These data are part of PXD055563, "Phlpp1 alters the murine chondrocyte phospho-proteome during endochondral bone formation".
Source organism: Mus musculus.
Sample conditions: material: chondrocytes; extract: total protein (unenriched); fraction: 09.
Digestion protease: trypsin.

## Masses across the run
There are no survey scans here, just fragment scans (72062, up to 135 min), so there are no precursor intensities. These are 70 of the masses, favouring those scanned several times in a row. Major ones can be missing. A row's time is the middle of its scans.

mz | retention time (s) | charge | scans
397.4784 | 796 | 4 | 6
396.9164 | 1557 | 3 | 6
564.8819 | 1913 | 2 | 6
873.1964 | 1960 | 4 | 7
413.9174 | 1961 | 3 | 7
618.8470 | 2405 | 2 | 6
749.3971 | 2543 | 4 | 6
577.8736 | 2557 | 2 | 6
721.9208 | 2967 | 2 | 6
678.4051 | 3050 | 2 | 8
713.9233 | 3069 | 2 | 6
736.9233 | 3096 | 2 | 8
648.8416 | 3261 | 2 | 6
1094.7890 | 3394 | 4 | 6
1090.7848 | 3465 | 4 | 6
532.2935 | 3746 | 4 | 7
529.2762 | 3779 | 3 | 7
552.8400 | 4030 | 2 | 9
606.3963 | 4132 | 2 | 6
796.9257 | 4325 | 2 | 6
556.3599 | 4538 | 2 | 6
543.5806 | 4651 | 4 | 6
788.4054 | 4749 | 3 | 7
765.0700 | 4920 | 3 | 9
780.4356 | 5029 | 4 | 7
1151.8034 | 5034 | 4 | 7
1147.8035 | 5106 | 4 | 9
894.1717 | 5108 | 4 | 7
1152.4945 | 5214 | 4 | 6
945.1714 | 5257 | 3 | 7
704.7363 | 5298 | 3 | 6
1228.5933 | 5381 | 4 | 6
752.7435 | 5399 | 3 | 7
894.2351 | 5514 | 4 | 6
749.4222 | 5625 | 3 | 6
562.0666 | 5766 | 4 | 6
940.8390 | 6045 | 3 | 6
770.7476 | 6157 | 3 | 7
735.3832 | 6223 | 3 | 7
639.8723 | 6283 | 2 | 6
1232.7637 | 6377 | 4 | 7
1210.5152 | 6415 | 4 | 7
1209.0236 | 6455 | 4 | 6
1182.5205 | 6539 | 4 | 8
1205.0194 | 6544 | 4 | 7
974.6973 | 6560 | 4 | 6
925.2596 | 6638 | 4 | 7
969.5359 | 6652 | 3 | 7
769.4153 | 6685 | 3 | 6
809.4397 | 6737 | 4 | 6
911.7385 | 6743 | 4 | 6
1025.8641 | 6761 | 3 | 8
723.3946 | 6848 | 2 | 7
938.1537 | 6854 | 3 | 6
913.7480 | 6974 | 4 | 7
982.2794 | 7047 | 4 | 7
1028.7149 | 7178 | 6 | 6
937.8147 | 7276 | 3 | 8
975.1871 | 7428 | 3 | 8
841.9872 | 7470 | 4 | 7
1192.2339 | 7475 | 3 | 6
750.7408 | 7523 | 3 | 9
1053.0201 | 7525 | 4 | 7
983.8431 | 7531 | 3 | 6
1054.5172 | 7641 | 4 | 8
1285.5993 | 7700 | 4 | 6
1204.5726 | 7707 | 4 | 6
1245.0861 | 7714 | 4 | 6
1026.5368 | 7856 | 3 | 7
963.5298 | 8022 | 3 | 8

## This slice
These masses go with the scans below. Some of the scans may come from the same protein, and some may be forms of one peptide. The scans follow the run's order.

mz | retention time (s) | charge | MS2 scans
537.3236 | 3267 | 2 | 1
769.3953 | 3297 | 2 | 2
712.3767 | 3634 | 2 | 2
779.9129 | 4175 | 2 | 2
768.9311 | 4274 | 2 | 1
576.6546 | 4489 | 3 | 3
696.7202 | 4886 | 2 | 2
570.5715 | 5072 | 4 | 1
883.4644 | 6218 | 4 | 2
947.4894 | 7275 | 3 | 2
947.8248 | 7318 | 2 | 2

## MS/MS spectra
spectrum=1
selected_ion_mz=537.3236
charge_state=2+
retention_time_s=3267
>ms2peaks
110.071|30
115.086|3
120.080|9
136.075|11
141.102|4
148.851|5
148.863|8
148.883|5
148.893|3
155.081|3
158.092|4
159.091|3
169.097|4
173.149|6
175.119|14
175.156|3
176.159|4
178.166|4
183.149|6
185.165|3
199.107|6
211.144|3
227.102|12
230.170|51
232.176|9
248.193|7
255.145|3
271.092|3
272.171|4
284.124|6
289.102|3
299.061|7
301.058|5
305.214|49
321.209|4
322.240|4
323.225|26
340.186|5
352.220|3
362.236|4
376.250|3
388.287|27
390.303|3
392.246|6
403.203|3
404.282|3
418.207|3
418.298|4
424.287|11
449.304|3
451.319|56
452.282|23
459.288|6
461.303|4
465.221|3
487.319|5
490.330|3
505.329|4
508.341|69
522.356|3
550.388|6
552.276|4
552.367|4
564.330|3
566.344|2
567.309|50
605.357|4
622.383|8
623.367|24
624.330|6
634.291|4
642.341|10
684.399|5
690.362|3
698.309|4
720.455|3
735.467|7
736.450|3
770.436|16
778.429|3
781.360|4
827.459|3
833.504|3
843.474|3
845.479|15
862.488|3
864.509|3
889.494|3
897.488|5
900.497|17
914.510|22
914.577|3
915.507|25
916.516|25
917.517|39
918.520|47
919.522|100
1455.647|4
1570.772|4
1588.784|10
Peak annotations: -
Putative IDs: unknown

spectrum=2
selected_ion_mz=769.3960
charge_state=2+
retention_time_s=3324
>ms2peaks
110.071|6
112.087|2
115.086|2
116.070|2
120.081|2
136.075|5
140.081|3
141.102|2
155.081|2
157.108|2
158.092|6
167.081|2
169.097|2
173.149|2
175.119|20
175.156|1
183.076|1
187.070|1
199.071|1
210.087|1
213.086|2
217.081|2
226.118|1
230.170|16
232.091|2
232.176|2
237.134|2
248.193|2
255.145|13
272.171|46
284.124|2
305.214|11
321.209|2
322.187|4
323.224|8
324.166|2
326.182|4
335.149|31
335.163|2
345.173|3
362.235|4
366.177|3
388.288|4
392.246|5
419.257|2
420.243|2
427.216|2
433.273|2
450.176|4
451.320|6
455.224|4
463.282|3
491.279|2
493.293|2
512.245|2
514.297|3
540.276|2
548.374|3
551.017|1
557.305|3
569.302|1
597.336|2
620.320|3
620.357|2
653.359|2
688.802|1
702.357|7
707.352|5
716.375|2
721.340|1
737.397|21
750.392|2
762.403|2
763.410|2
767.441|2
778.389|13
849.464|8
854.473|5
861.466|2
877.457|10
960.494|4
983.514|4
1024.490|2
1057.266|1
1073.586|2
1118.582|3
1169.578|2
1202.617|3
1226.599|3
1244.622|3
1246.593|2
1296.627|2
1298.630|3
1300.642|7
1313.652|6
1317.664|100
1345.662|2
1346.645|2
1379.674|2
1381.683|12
Peak annotations:
y2: 272.171
p-CH4SO++: 737.397
y1: 175.119
y2-NH3: 255.145
b5: 778.389
intact tag: 305.214
b6: 877.457
a6: 849.464
y1-NH3: 158.092
y8-CH4SO: 854.473
b4: 707.352
b1: 362.235
y9-CH4SO: 983.514
b7-CH4SO: 960.494
y4: 514.297
b3: 620.320
b9-CH4SO: 1202.617
a2: 463.282
imm R-NH3: 112.087
y5-CH4SO: 597.336
y7-CH4SO: 767.441
b7: 1024.490
b10-H2O: 1345.662
a5: 750.392
y1-H2O: 157.108
b2: 491.279
Putative IDs:
1. (tmtpro)-GEESAVM(ox)LEPR	99%
Protein: Carboxypeptidase Q (Cpq, Q9WVJ3)

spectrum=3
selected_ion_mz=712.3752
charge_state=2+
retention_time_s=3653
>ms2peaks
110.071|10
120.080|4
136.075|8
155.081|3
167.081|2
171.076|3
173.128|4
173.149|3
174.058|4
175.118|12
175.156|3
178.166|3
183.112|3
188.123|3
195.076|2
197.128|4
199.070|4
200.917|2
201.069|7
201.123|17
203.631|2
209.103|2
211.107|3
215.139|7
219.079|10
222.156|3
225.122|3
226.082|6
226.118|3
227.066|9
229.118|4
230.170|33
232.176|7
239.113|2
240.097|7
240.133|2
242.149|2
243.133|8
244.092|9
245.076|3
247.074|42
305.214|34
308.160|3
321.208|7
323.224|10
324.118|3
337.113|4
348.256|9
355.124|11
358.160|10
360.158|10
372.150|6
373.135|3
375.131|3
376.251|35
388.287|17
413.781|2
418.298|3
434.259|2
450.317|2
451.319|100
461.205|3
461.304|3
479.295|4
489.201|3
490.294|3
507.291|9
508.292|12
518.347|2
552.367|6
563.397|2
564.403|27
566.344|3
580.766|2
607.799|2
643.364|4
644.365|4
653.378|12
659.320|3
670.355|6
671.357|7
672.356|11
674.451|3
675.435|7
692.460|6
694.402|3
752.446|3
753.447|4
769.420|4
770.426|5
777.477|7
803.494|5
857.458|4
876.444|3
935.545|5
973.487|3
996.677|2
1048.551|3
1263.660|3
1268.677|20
Peak annotations:
y1: 451.319
b2: 247.074
intact tag: 305.214
y2: 564.403
int(EDQ-H2O): 355.124
int(DLE): 358.160
a2: 219.079
b3: 360.158
y3-NH3: 675.435
y3: 692.460
int(DQQ): 372.150
y4-NH3: 803.494
y5: 935.545
a4: 461.205
b4: 489.201
int(EDQ): 373.135
y3-H2O: 674.451
Putative IDs:
1. MDLEDQQIK(tmtpro)	99%
Protein: Transcription elongation factor SPT5 (Supt5h, O55201)

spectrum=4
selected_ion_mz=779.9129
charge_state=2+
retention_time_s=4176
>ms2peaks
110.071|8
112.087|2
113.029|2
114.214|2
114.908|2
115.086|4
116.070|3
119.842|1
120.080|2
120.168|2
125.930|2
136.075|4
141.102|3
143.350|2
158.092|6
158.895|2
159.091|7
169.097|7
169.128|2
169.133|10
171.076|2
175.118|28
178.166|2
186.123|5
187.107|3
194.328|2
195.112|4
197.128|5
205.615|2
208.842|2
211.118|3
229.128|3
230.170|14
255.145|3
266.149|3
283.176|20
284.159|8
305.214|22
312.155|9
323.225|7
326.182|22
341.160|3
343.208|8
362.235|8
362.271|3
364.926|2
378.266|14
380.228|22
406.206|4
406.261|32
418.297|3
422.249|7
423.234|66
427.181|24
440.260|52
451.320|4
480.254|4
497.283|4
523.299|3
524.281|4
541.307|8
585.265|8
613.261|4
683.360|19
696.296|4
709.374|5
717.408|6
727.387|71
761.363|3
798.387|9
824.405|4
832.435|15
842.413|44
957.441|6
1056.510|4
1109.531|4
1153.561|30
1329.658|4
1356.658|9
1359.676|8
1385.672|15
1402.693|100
Peak annotations:
y6: 727.387
y4-NH3: 423.234
y4: 440.260
y7: 842.413
b1: 406.261
y10: 1153.561
y1: 175.118
int(PVDD): 427.181
intact tag: 305.214
y3-NH3: 326.182
b5: 832.435
a1: 378.266
int(PV-CO): 169.133
int(PVD): 312.155
y3: 343.208
y5: 541.307
imm W: 159.091
y4-H2O: 422.249
int(PA): 169.097
y8: 957.441
y1-NH3: 158.092
b4: 717.408
int(PV): 197.128
y6-H2O: 709.374
int(PVDDW): 613.261
y9: 1056.510
y7-H2O: 824.405
int(PP): 195.112
y5-NH3: 524.281
y2-NH3: 229.128
int(PPA): 266.149
y5-H2O: 523.299
int(PA-CO): 141.102
imm R-NH3: 112.087
Putative IDs:
1. (tmtpro)-TPVDDWTPPAR	99%
Protein: E3 ubiquitin/ISG15 ligase TRIM25 (Trim25, Q61510)

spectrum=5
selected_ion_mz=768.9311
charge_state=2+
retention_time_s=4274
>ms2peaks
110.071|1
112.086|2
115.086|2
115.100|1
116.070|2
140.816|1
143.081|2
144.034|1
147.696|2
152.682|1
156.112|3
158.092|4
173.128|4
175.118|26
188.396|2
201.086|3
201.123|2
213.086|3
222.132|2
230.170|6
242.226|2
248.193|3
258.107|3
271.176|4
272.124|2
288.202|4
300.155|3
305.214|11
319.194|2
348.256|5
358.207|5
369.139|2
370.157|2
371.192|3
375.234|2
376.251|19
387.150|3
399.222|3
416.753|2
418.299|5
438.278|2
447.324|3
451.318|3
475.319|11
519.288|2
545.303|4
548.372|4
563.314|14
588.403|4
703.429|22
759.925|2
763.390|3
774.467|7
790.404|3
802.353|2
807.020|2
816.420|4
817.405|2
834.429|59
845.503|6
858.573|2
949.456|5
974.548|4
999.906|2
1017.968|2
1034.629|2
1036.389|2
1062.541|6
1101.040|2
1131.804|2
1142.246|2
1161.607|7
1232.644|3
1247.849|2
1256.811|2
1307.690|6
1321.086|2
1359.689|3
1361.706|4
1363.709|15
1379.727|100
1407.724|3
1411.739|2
Peak annotations:
y8: 834.429
y1: 175.118
b4: 703.429
b1: 376.251
y5: 563.314
intact tag: 305.214
b2: 475.319
y11: 1161.607
b5: 774.467
y10: 1062.541
b6: 845.503
y9: 949.456
a1: 348.256
y3-NH3: 358.207
y2: 288.202
y1-NH3: 158.092
b7: 974.548
y2-NH3: 271.176
y8-H2O: 816.420
int(SL-CO): 173.128
y5-H2O: 545.303
b3: 588.403
int(DAAE): 387.150
y7: 763.390
int(IDAA): 371.192
int(DAA): 258.107
a2: 447.324
int(VIDA): 399.222
int(AE): 201.086
int(IDA): 300.155
int(SL): 201.123
p-H2O++: 759.925
y8-NH3: 817.405
int(AAE): 272.124
y3: 375.234
imm R-NH3: 112.086
int(AA): 143.081
int(AA-CO): 115.086
Putative IDs:
1. (tmtpro)-AVIDAAETSSLR	99%
Protein: E3 ubiquitin/ISG15 ligase TRIM25 (Trim25, Q61510)

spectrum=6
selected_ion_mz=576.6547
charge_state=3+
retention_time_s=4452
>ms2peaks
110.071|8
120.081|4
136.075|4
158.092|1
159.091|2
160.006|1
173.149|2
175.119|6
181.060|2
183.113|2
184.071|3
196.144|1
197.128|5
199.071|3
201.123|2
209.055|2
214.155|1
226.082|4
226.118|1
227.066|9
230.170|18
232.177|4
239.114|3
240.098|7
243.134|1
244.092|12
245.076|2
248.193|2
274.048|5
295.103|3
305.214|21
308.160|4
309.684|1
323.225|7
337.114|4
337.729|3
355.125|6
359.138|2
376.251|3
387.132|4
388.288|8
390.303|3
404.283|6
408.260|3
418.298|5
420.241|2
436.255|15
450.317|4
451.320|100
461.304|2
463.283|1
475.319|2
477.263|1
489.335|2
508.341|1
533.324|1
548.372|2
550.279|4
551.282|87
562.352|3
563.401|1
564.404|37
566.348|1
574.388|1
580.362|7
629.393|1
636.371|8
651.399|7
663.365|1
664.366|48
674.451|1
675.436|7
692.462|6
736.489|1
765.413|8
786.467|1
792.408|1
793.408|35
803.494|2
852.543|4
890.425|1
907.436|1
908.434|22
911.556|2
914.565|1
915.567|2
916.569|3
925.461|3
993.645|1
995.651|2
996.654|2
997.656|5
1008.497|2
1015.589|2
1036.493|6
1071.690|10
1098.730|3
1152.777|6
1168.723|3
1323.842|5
Relative to scan 3, the neutral mass is about 304.21 Da heavier. The peaks in common include that scan's y1, y2 and y3. Moved by the same mass: that scan's b2 to 551.282, b3 to 664.366, b4 to 793.408.
Peak annotations:
y1: 451.320
b2: 551.282
b3: 664.366
y2: 564.404
b4: 793.408
b5: 908.434
intact tag: 305.214
b1: 436.255
int(DQ): 244.092
int(ED-H2O): 227.066
a3: 636.371
a4: 765.413
y3-NH3: 675.436
b6: 1036.493
y3: 692.462
a1: 408.260
int(ED): 245.076
a6: 1008.497
y4-NH3: 803.494
b5-H2O: 890.425
y3-H2O: 674.451
int(LE): 243.134
Putative IDs:
1. (tmtpro)-MDLEDQQIK(tmtpro)	99%
Protein: Transcription elongation factor SPT5 (Supt5h, O55201)

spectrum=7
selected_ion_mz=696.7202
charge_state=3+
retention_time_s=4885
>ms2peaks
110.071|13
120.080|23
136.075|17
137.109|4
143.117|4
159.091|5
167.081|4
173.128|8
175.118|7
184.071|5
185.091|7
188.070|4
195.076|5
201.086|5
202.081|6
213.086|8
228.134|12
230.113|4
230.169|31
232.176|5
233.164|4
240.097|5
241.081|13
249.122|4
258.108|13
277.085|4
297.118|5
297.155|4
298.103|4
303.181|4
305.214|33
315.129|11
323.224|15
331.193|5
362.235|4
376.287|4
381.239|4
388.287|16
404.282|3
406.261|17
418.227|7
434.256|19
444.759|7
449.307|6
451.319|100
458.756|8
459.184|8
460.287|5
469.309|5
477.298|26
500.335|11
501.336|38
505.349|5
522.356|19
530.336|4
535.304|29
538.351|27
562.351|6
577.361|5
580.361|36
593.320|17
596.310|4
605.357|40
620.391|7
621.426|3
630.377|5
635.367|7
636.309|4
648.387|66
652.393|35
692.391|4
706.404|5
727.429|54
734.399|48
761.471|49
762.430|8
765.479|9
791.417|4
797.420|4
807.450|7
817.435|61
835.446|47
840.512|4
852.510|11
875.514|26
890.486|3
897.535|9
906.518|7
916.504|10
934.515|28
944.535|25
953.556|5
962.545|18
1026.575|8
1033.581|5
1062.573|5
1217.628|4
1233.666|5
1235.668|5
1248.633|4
Peak annotations:
y1: 451.319
b5-H2O: 817.435
y3: 727.429
b4: 734.399
b5: 835.446
b3: 605.357
y2: 580.361
intact tag: 305.214
b6: 934.515
b2: 477.298
imm F: 120.080
b1: 406.261
int(QEG): 315.129
b6-H2O: 916.504
y5: 897.535
y6: 1026.575
a5: 807.450
a6: 906.518
a2: 449.307
y2-H2O: 562.351
int(QEG-H2O): 297.118
a3: 577.361
b7: 1062.573
a4: 706.404
y4: 840.512
b9: 1248.633
y11-H2O++: 797.420
Putative IDs:
1. (tmtpro)-TAQETVQEGIFEK(tmtpro)	99%
Protein: M-phase phosphoprotein 8 (Mphosph8, Q3TYA6)
Apparently also in the isolation window: (tmtpro)-ETLLNSATTSLNSK(tmtpro), 3+, precursor 696.40. Ions: b2 535.304, y2 538.351, b3 648.387, y3 652.393, b4 761.471, y4 765.479, y5 852.510, b5 875.514, y6 953.556, b6 962.545, b7 1033.581

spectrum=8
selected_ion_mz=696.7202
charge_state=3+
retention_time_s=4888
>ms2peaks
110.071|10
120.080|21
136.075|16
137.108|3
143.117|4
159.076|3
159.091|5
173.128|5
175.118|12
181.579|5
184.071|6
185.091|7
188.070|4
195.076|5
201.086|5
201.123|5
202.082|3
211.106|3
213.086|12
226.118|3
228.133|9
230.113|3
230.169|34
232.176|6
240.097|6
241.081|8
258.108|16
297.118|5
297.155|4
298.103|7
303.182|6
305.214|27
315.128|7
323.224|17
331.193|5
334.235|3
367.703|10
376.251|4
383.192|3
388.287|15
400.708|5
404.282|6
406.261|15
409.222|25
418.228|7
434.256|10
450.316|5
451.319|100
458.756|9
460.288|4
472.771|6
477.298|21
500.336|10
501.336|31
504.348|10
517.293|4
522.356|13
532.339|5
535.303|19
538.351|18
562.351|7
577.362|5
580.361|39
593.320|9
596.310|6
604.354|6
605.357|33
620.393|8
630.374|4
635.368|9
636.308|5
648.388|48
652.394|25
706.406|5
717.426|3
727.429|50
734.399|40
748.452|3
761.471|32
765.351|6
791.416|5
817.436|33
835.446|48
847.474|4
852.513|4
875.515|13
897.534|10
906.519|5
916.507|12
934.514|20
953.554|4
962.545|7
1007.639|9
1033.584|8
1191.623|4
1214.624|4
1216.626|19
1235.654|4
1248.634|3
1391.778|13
The same precursor as scan 7 and at about the same time. Shared peaks include scan 7's b4, b5, b6, b9, y1, y2, y3 and y5.
Peak annotations:
y1: 451.319
y3: 727.429
b5: 835.446
b4: 734.399
y2: 580.361
b3: 605.357
b5-H2O: 817.436
intact tag: 305.214
b2: 477.298
imm F: 120.080
b6: 934.514
b1: 406.261
b6-H2O: 916.507
y5: 897.534
y2-H2O: 562.351
int(QEG): 315.128
a6: 906.519
a3: 577.362
int(QEG-H2O): 297.118
a4: 706.406
b8: 1191.623
b9: 1248.634
Putative IDs:
1. (tmtpro)-TAQETVQEGIFEK(tmtpro)	99%
Protein: M-phase phosphoprotein 8 (Mphosph8, Q3TYA6)
Apparently also in the isolation window: (tmtpro)-ETLLNSATTSLNSK(tmtpro), 3+, precursor 696.40. Ions: b2 535.303, y2 538.351, b3 648.388, y3 652.394, b4 761.471, y5 852.513, b5 875.515, y6 953.554, b6 962.545, b7 1033.584

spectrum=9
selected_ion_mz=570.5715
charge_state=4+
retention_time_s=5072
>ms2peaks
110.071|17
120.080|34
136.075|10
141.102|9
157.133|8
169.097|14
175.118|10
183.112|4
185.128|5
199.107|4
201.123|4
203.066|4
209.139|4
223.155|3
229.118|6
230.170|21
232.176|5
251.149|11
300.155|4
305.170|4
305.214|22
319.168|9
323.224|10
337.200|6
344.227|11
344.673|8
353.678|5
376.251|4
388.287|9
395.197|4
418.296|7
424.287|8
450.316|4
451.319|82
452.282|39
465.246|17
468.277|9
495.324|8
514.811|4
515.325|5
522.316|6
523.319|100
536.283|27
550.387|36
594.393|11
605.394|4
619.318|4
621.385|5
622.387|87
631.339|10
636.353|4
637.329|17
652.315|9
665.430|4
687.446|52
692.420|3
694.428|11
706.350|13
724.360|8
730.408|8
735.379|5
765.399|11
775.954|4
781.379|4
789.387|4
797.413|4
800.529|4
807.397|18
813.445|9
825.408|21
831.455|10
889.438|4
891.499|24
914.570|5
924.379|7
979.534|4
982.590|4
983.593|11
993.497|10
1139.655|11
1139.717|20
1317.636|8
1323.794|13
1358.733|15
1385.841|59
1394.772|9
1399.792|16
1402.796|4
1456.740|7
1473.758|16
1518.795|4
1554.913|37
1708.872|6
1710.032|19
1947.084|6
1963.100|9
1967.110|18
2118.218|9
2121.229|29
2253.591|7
Peak annotations:
b2: 523.319
b3: 622.387
y1: 451.319
y3: 687.446
b1: 452.282
y2: 550.387
imm F: 120.080
intact tag: 305.214
imm H: 110.071
y10: 1473.758
y9: 1358.733
y7-NH3: 1139.655
y3++: 344.227
a3: 594.393
int(IH): 251.149
int(AL-CO): 157.133
a1: 424.287
a2: 495.324
y10-NH3: 1456.740
int(LD): 229.118
int(AL): 185.128
y5: 914.570
y4: 800.529
y8++: 636.353
y6++: 514.811
int(ALD): 300.155
int(DS): 203.066
int(LD-CO): 201.123
int(IH-CO): 223.155
Putative IDs:
1. (tmtpro)-FAVALDSDQNNIHVK(tmtpro)	99%
Protein: Transcription elongation factor SPT5 (Supt5h, O55201)

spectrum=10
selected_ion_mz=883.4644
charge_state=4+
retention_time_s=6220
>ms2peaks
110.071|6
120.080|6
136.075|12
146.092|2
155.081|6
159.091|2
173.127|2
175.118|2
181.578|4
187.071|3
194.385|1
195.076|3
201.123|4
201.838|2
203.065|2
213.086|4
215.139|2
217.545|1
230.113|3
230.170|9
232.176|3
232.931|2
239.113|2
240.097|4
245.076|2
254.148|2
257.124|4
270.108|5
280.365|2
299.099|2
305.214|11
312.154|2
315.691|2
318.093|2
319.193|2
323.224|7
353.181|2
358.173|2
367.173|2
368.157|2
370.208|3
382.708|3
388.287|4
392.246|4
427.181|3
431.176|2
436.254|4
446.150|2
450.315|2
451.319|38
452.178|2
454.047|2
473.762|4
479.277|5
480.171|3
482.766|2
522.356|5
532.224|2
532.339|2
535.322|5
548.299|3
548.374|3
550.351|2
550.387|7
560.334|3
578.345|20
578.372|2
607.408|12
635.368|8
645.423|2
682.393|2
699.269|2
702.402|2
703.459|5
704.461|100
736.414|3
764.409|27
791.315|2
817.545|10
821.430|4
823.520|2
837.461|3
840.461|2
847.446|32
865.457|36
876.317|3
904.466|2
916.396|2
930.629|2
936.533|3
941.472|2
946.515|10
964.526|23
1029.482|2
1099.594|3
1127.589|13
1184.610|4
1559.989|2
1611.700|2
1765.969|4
Peak annotations:
y4: 704.461
y1: 451.319
b6: 865.457
b6-H2O: 847.446
b5: 764.409
b7: 964.526
b3: 578.345
b8: 1127.589
y3: 607.408
imm Y: 136.075
intact tag: 305.214
y5: 817.545
b7-H2O: 946.515
b4: 635.368
y2: 550.387
int(PG): 155.081
b2: 479.277
int(QQ): 257.124
int(TV): 201.123
b1: 392.246
b9: 1184.610
int(GE): 187.071
int(TQ): 230.113
a5: 736.414
a7: 936.533
a8: 1099.594
b3-H2O: 560.334
a6: 837.461
int(QQL): 370.208
int(LSDD): 431.176
int(DE): 245.076
y6: 930.629
int(SDD): 318.093
int(SD): 203.065
int(TQQ): 358.173
a3: 550.351
int(PGV): 254.148
int(TV-CO): 173.127
int(IT): 215.139
Putative IDs:
1. (tmtpro)-SSVGETVYGGSDELSDDITQQQLLPGVK(tmtpro)	99%
Protein: Transcription elongation factor SPT5 (Supt5h, O55201)

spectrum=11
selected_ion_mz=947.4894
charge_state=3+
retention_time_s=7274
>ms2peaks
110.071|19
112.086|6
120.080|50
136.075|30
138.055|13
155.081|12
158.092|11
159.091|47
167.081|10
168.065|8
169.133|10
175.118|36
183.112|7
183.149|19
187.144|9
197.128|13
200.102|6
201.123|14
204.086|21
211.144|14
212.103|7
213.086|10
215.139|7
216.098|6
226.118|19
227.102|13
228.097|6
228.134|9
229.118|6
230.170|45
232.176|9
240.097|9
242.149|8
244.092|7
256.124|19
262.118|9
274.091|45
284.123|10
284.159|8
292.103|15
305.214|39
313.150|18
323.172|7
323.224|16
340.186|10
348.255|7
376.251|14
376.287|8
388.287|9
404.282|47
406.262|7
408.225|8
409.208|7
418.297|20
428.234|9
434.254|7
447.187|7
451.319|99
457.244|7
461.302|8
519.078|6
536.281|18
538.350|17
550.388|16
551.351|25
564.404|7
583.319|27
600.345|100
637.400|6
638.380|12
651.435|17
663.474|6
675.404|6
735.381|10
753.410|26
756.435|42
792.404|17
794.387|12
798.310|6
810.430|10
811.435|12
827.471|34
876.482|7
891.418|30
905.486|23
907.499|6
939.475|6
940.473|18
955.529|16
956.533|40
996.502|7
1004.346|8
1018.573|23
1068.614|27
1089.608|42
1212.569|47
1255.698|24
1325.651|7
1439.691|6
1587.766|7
Peak annotations:
y6: 600.345
imm F: 120.080
imm W: 159.091
b1: 404.282
b9: 1212.569
y8: 756.435
intact tag: 305.214
y1: 175.118
y9: 827.471
y11: 1068.614
y6-NH3: 583.319
b4: 753.410
b2: 551.351
int(PGA): 226.118
int(PGAS): 313.150
y10: 955.529
b3: 638.380
y1-NH3: 158.092
b5: 810.430
int(AGV): 228.134
a1: 376.287
b7: 996.502
b10: 1325.651
int(GEG): 244.092
b6: 939.475
b11: 1439.691
imm R-NH3: 112.086
int(GAS): 216.098
Putative IDs:
1. (tmtpro)-VFSN(deam)GEGTDINFWIQAGVPGASLR	99%
Protein: Carboxypeptidase Q (Cpq, Q9WVJ3)

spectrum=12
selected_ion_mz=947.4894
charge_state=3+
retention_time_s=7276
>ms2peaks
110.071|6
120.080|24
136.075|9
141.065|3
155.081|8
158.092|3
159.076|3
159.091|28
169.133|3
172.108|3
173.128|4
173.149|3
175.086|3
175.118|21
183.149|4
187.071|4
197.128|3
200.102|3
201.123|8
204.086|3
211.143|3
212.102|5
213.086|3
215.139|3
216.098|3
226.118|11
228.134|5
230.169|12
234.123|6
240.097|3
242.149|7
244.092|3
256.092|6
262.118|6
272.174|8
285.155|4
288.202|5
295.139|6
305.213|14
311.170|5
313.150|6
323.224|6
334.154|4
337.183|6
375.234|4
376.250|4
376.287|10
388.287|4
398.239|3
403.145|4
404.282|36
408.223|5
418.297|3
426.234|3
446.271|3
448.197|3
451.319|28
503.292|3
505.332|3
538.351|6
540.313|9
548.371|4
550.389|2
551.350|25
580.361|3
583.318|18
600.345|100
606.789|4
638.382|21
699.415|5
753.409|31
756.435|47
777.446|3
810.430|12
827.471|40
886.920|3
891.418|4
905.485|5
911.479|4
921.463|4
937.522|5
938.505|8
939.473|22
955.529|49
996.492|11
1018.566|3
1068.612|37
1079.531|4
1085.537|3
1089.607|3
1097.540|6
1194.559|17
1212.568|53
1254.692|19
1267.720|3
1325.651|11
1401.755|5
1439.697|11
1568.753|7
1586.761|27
The same precursor as scan 11 and at about the same time. The peaks in common include scan 11's b10, b11, y1, y6, y8, y9, y10 and y11.
Peak annotations:
y6: 600.345
b9: 1212.568
y10: 955.529
y8: 756.435
y9: 827.471
y11: 1068.612
b1: 404.282
b4: 753.409
imm W: 159.091
b12: 1586.761
b2: 551.350
imm F: 120.080
b6: 939.473
b3: 638.382
y1: 175.118
y12: 1254.692
y6-NH3: 583.318
b9-H2O: 1194.559
intact tag: 305.213
b5: 810.430
b11: 1439.697
b7: 996.492
b10: 1325.651
int(PGA): 226.118
a1: 376.287
int(SL): 201.123
int(PG): 155.081
y10-NH3: 938.505
b12-H2O: 1568.753
int(IQ): 242.149
int(NF): 262.118
int(NF-CO): 234.123
int(PGAS): 313.150
b8: 1097.540
int(IN): 228.134
y13: 1401.755
y10-H2O: 937.522
int(GVPG): 311.170
y2: 288.202
y7: 699.415
y3: 375.234
int(GE): 187.071
b6-H2O: 921.463
int(FW): 334.154
int(EGTD): 403.145
b8-H2O: 1079.531
int(SL-CO): 173.128
a6: 911.479
int(GAS): 216.098
y1-NH3: 158.092
int(QA): 200.102
int(VP-CO): 169.133
int(PGASL): 426.234
int(QA-CO): 172.108
int(GT): 159.076
int(VP): 197.128
int(GT-H2O): 141.065
y4: 446.271
int(NFW): 448.197
int(GEG): 244.092
y5: 503.292
Putative IDs:
1. (tmtpro)-VFSN(deam)GEGTDINFWIQAGVPGASLR	99%
Protein: Carboxypeptidase Q (Cpq, Q9WVJ3)

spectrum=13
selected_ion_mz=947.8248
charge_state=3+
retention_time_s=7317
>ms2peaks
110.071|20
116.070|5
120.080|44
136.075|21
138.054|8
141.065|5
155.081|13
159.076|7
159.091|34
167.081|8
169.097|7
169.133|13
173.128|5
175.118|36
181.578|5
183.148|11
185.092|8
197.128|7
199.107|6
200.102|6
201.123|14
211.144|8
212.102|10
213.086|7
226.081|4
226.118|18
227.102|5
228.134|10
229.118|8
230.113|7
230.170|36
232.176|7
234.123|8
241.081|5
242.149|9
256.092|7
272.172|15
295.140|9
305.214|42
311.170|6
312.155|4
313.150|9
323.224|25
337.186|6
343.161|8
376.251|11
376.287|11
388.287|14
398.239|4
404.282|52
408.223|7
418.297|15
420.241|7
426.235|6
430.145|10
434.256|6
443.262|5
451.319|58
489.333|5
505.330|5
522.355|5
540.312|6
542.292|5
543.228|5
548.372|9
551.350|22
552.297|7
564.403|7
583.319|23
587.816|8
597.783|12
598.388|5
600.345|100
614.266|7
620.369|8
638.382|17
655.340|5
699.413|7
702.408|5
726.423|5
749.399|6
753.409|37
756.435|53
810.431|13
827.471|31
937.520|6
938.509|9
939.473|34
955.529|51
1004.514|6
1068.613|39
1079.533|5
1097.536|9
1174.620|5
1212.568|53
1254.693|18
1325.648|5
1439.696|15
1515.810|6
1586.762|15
Peak annotations:
y6: 600.345
y8: 756.435
b9: 1212.568
b1: 404.282
y10: 955.529
imm F: 120.080
intact tag: 305.214
y11: 1068.613
b4: 753.409
y1: 175.118
imm W: 159.091
b6: 939.473
y9: 827.471
y6-NH3: 583.319
b2: 551.350
y12: 1254.693
int(PGA): 226.118
b3: 638.382
b11: 1439.696
b12: 1586.762
int(SL): 201.123
int(PG): 155.081
int(VP-CO): 169.133
b5: 810.431
a1: 376.287
int(IN): 228.134
int(IQ): 242.149
b8: 1097.536
int(PGAS): 313.150
y10-NH3: 938.509
b3-H2O: 620.369
int(DIN): 343.161
int(DI): 229.118
int(VP): 197.128
int(GT): 159.076
y7: 699.413
int(QA): 200.102
int(GVPG): 311.170
y10-H2O: 937.520
int(PGASL): 426.235
y14: 1515.810
y14-H2O++: 749.399
int(GT-H2O): 141.065
b10: 1325.648
int(SL-CO): 173.128
b8-H2O: 1079.533
Putative IDs:
1. (tmtpro)-VFSN(deam)GEGTDINFWIQAGVPGASLR at M+1	90%
Protein: Carboxypeptidase Q (Cpq, Q9WVJ3)

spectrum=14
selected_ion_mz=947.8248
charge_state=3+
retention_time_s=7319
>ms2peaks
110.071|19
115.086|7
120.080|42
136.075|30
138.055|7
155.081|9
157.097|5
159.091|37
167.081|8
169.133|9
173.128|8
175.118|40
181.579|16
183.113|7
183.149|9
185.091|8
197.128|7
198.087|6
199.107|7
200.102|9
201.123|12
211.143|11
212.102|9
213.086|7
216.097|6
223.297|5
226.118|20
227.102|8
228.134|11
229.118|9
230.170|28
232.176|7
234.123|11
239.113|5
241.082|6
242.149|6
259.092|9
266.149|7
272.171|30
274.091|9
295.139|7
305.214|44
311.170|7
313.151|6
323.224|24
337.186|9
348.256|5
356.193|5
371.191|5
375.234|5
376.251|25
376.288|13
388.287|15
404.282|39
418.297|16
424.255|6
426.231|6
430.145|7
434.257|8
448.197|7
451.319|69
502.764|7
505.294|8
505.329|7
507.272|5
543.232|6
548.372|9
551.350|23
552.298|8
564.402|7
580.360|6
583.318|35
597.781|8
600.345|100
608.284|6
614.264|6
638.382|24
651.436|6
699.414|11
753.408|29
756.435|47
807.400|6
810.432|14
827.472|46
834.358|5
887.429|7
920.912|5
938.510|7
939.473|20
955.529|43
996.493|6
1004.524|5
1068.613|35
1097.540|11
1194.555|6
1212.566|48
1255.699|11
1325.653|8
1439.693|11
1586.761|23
Peak annotations:
y6: 600.345
b9: 1212.566
y8: 756.435
y9: 827.472
intact tag: 305.214
y10: 955.529
imm F: 120.080
y1: 175.118
b1: 404.282
imm W: 159.091
y6-NH3: 583.318
y11: 1068.613
b4: 753.408
b3: 638.382
b12: 1586.761
b2: 551.350
b6: 939.473
int(PGA): 226.118
b5: 810.432
a1: 376.288
int(SL): 201.123
y7: 699.414
b8: 1097.540
b11: 1439.693
int(IN): 228.134
int(QA): 200.102
int(VP-CO): 169.133
int(PG): 155.081
int(DI): 229.118
b10: 1325.653
int(SL-CO): 173.128
int(VP): 197.128
int(NFW): 448.197
y10-NH3: 938.510
int(SL-H2O): 183.113
int(GVPG): 311.170
int(IQ): 242.149
int(PGAS): 313.151
int(GAS): 216.097
int(PGASL): 426.231
int(GAS-H2O): 198.087
b9-H2O: 1194.555
b7: 996.493
int(QAGV): 356.193
int(GV): 157.097
y3: 375.234
Putative IDs:
1. (tmtpro)-VFSN(deam)GEGTDINFWIQAGVPGASLR at M+1	90%
Protein: Carboxypeptidase Q (Cpq, Q9WVJ3)

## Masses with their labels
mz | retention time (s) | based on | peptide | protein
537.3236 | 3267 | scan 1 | unassigned | -
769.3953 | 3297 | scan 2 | (tmtpro)-GEESAVM(ox)LEPR | Cpq
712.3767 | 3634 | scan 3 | MDLEDQQIK(tmtpro) | Supt5h
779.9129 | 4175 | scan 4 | (tmtpro)-TPVDDWTPPAR | Trim25
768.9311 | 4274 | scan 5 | (tmtpro)-AVIDAAETSSLR | Trim25
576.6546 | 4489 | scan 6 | (tmtpro)-MDLEDQQIK(tmtpro) | Supt5h
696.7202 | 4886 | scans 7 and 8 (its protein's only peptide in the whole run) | (tmtpro)-TAQETVQEGIFEK(tmtpro) | Mphosph8 (rests on one peptide)
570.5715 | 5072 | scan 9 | (tmtpro)-FAVALDSDQNNIHVK(tmtpro) | Supt5h
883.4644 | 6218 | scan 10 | (tmtpro)-SSVGETVYGGSDELSDDITQQQLLPGVK(tmtpro) | Supt5h
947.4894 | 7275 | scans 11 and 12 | (tmtpro)-VFSN(deam)GEGTDINFWIQAGVPGASLR | Cpq
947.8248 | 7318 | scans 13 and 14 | (tmtpro)-VFSN(deam)GEGTDINFWIQAGVPGASLR at M+1 | Cpq

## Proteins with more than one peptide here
- Scans 2, 11, 12, 13 and 14: 2 peptides of Carboxypeptidase Q (Cpq, Q9WVJ3). These scans cover residues 114-124 and 398-421 of its 470 residues.
- Scans 3, 6, 9 and 10: 3 peptides of Transcription elongation factor SPT5 (Supt5h, O55201). These scans cover residues 146-173, 581-595 and 1061-1069 of its 1082 residues.
- Scans 4 and 5: 2 peptides of E3 ubiquitin/ISG15 ligase TRIM25 (Trim25, Q61510). These scans cover residues 84-94 and 249-260 of its 634 residues.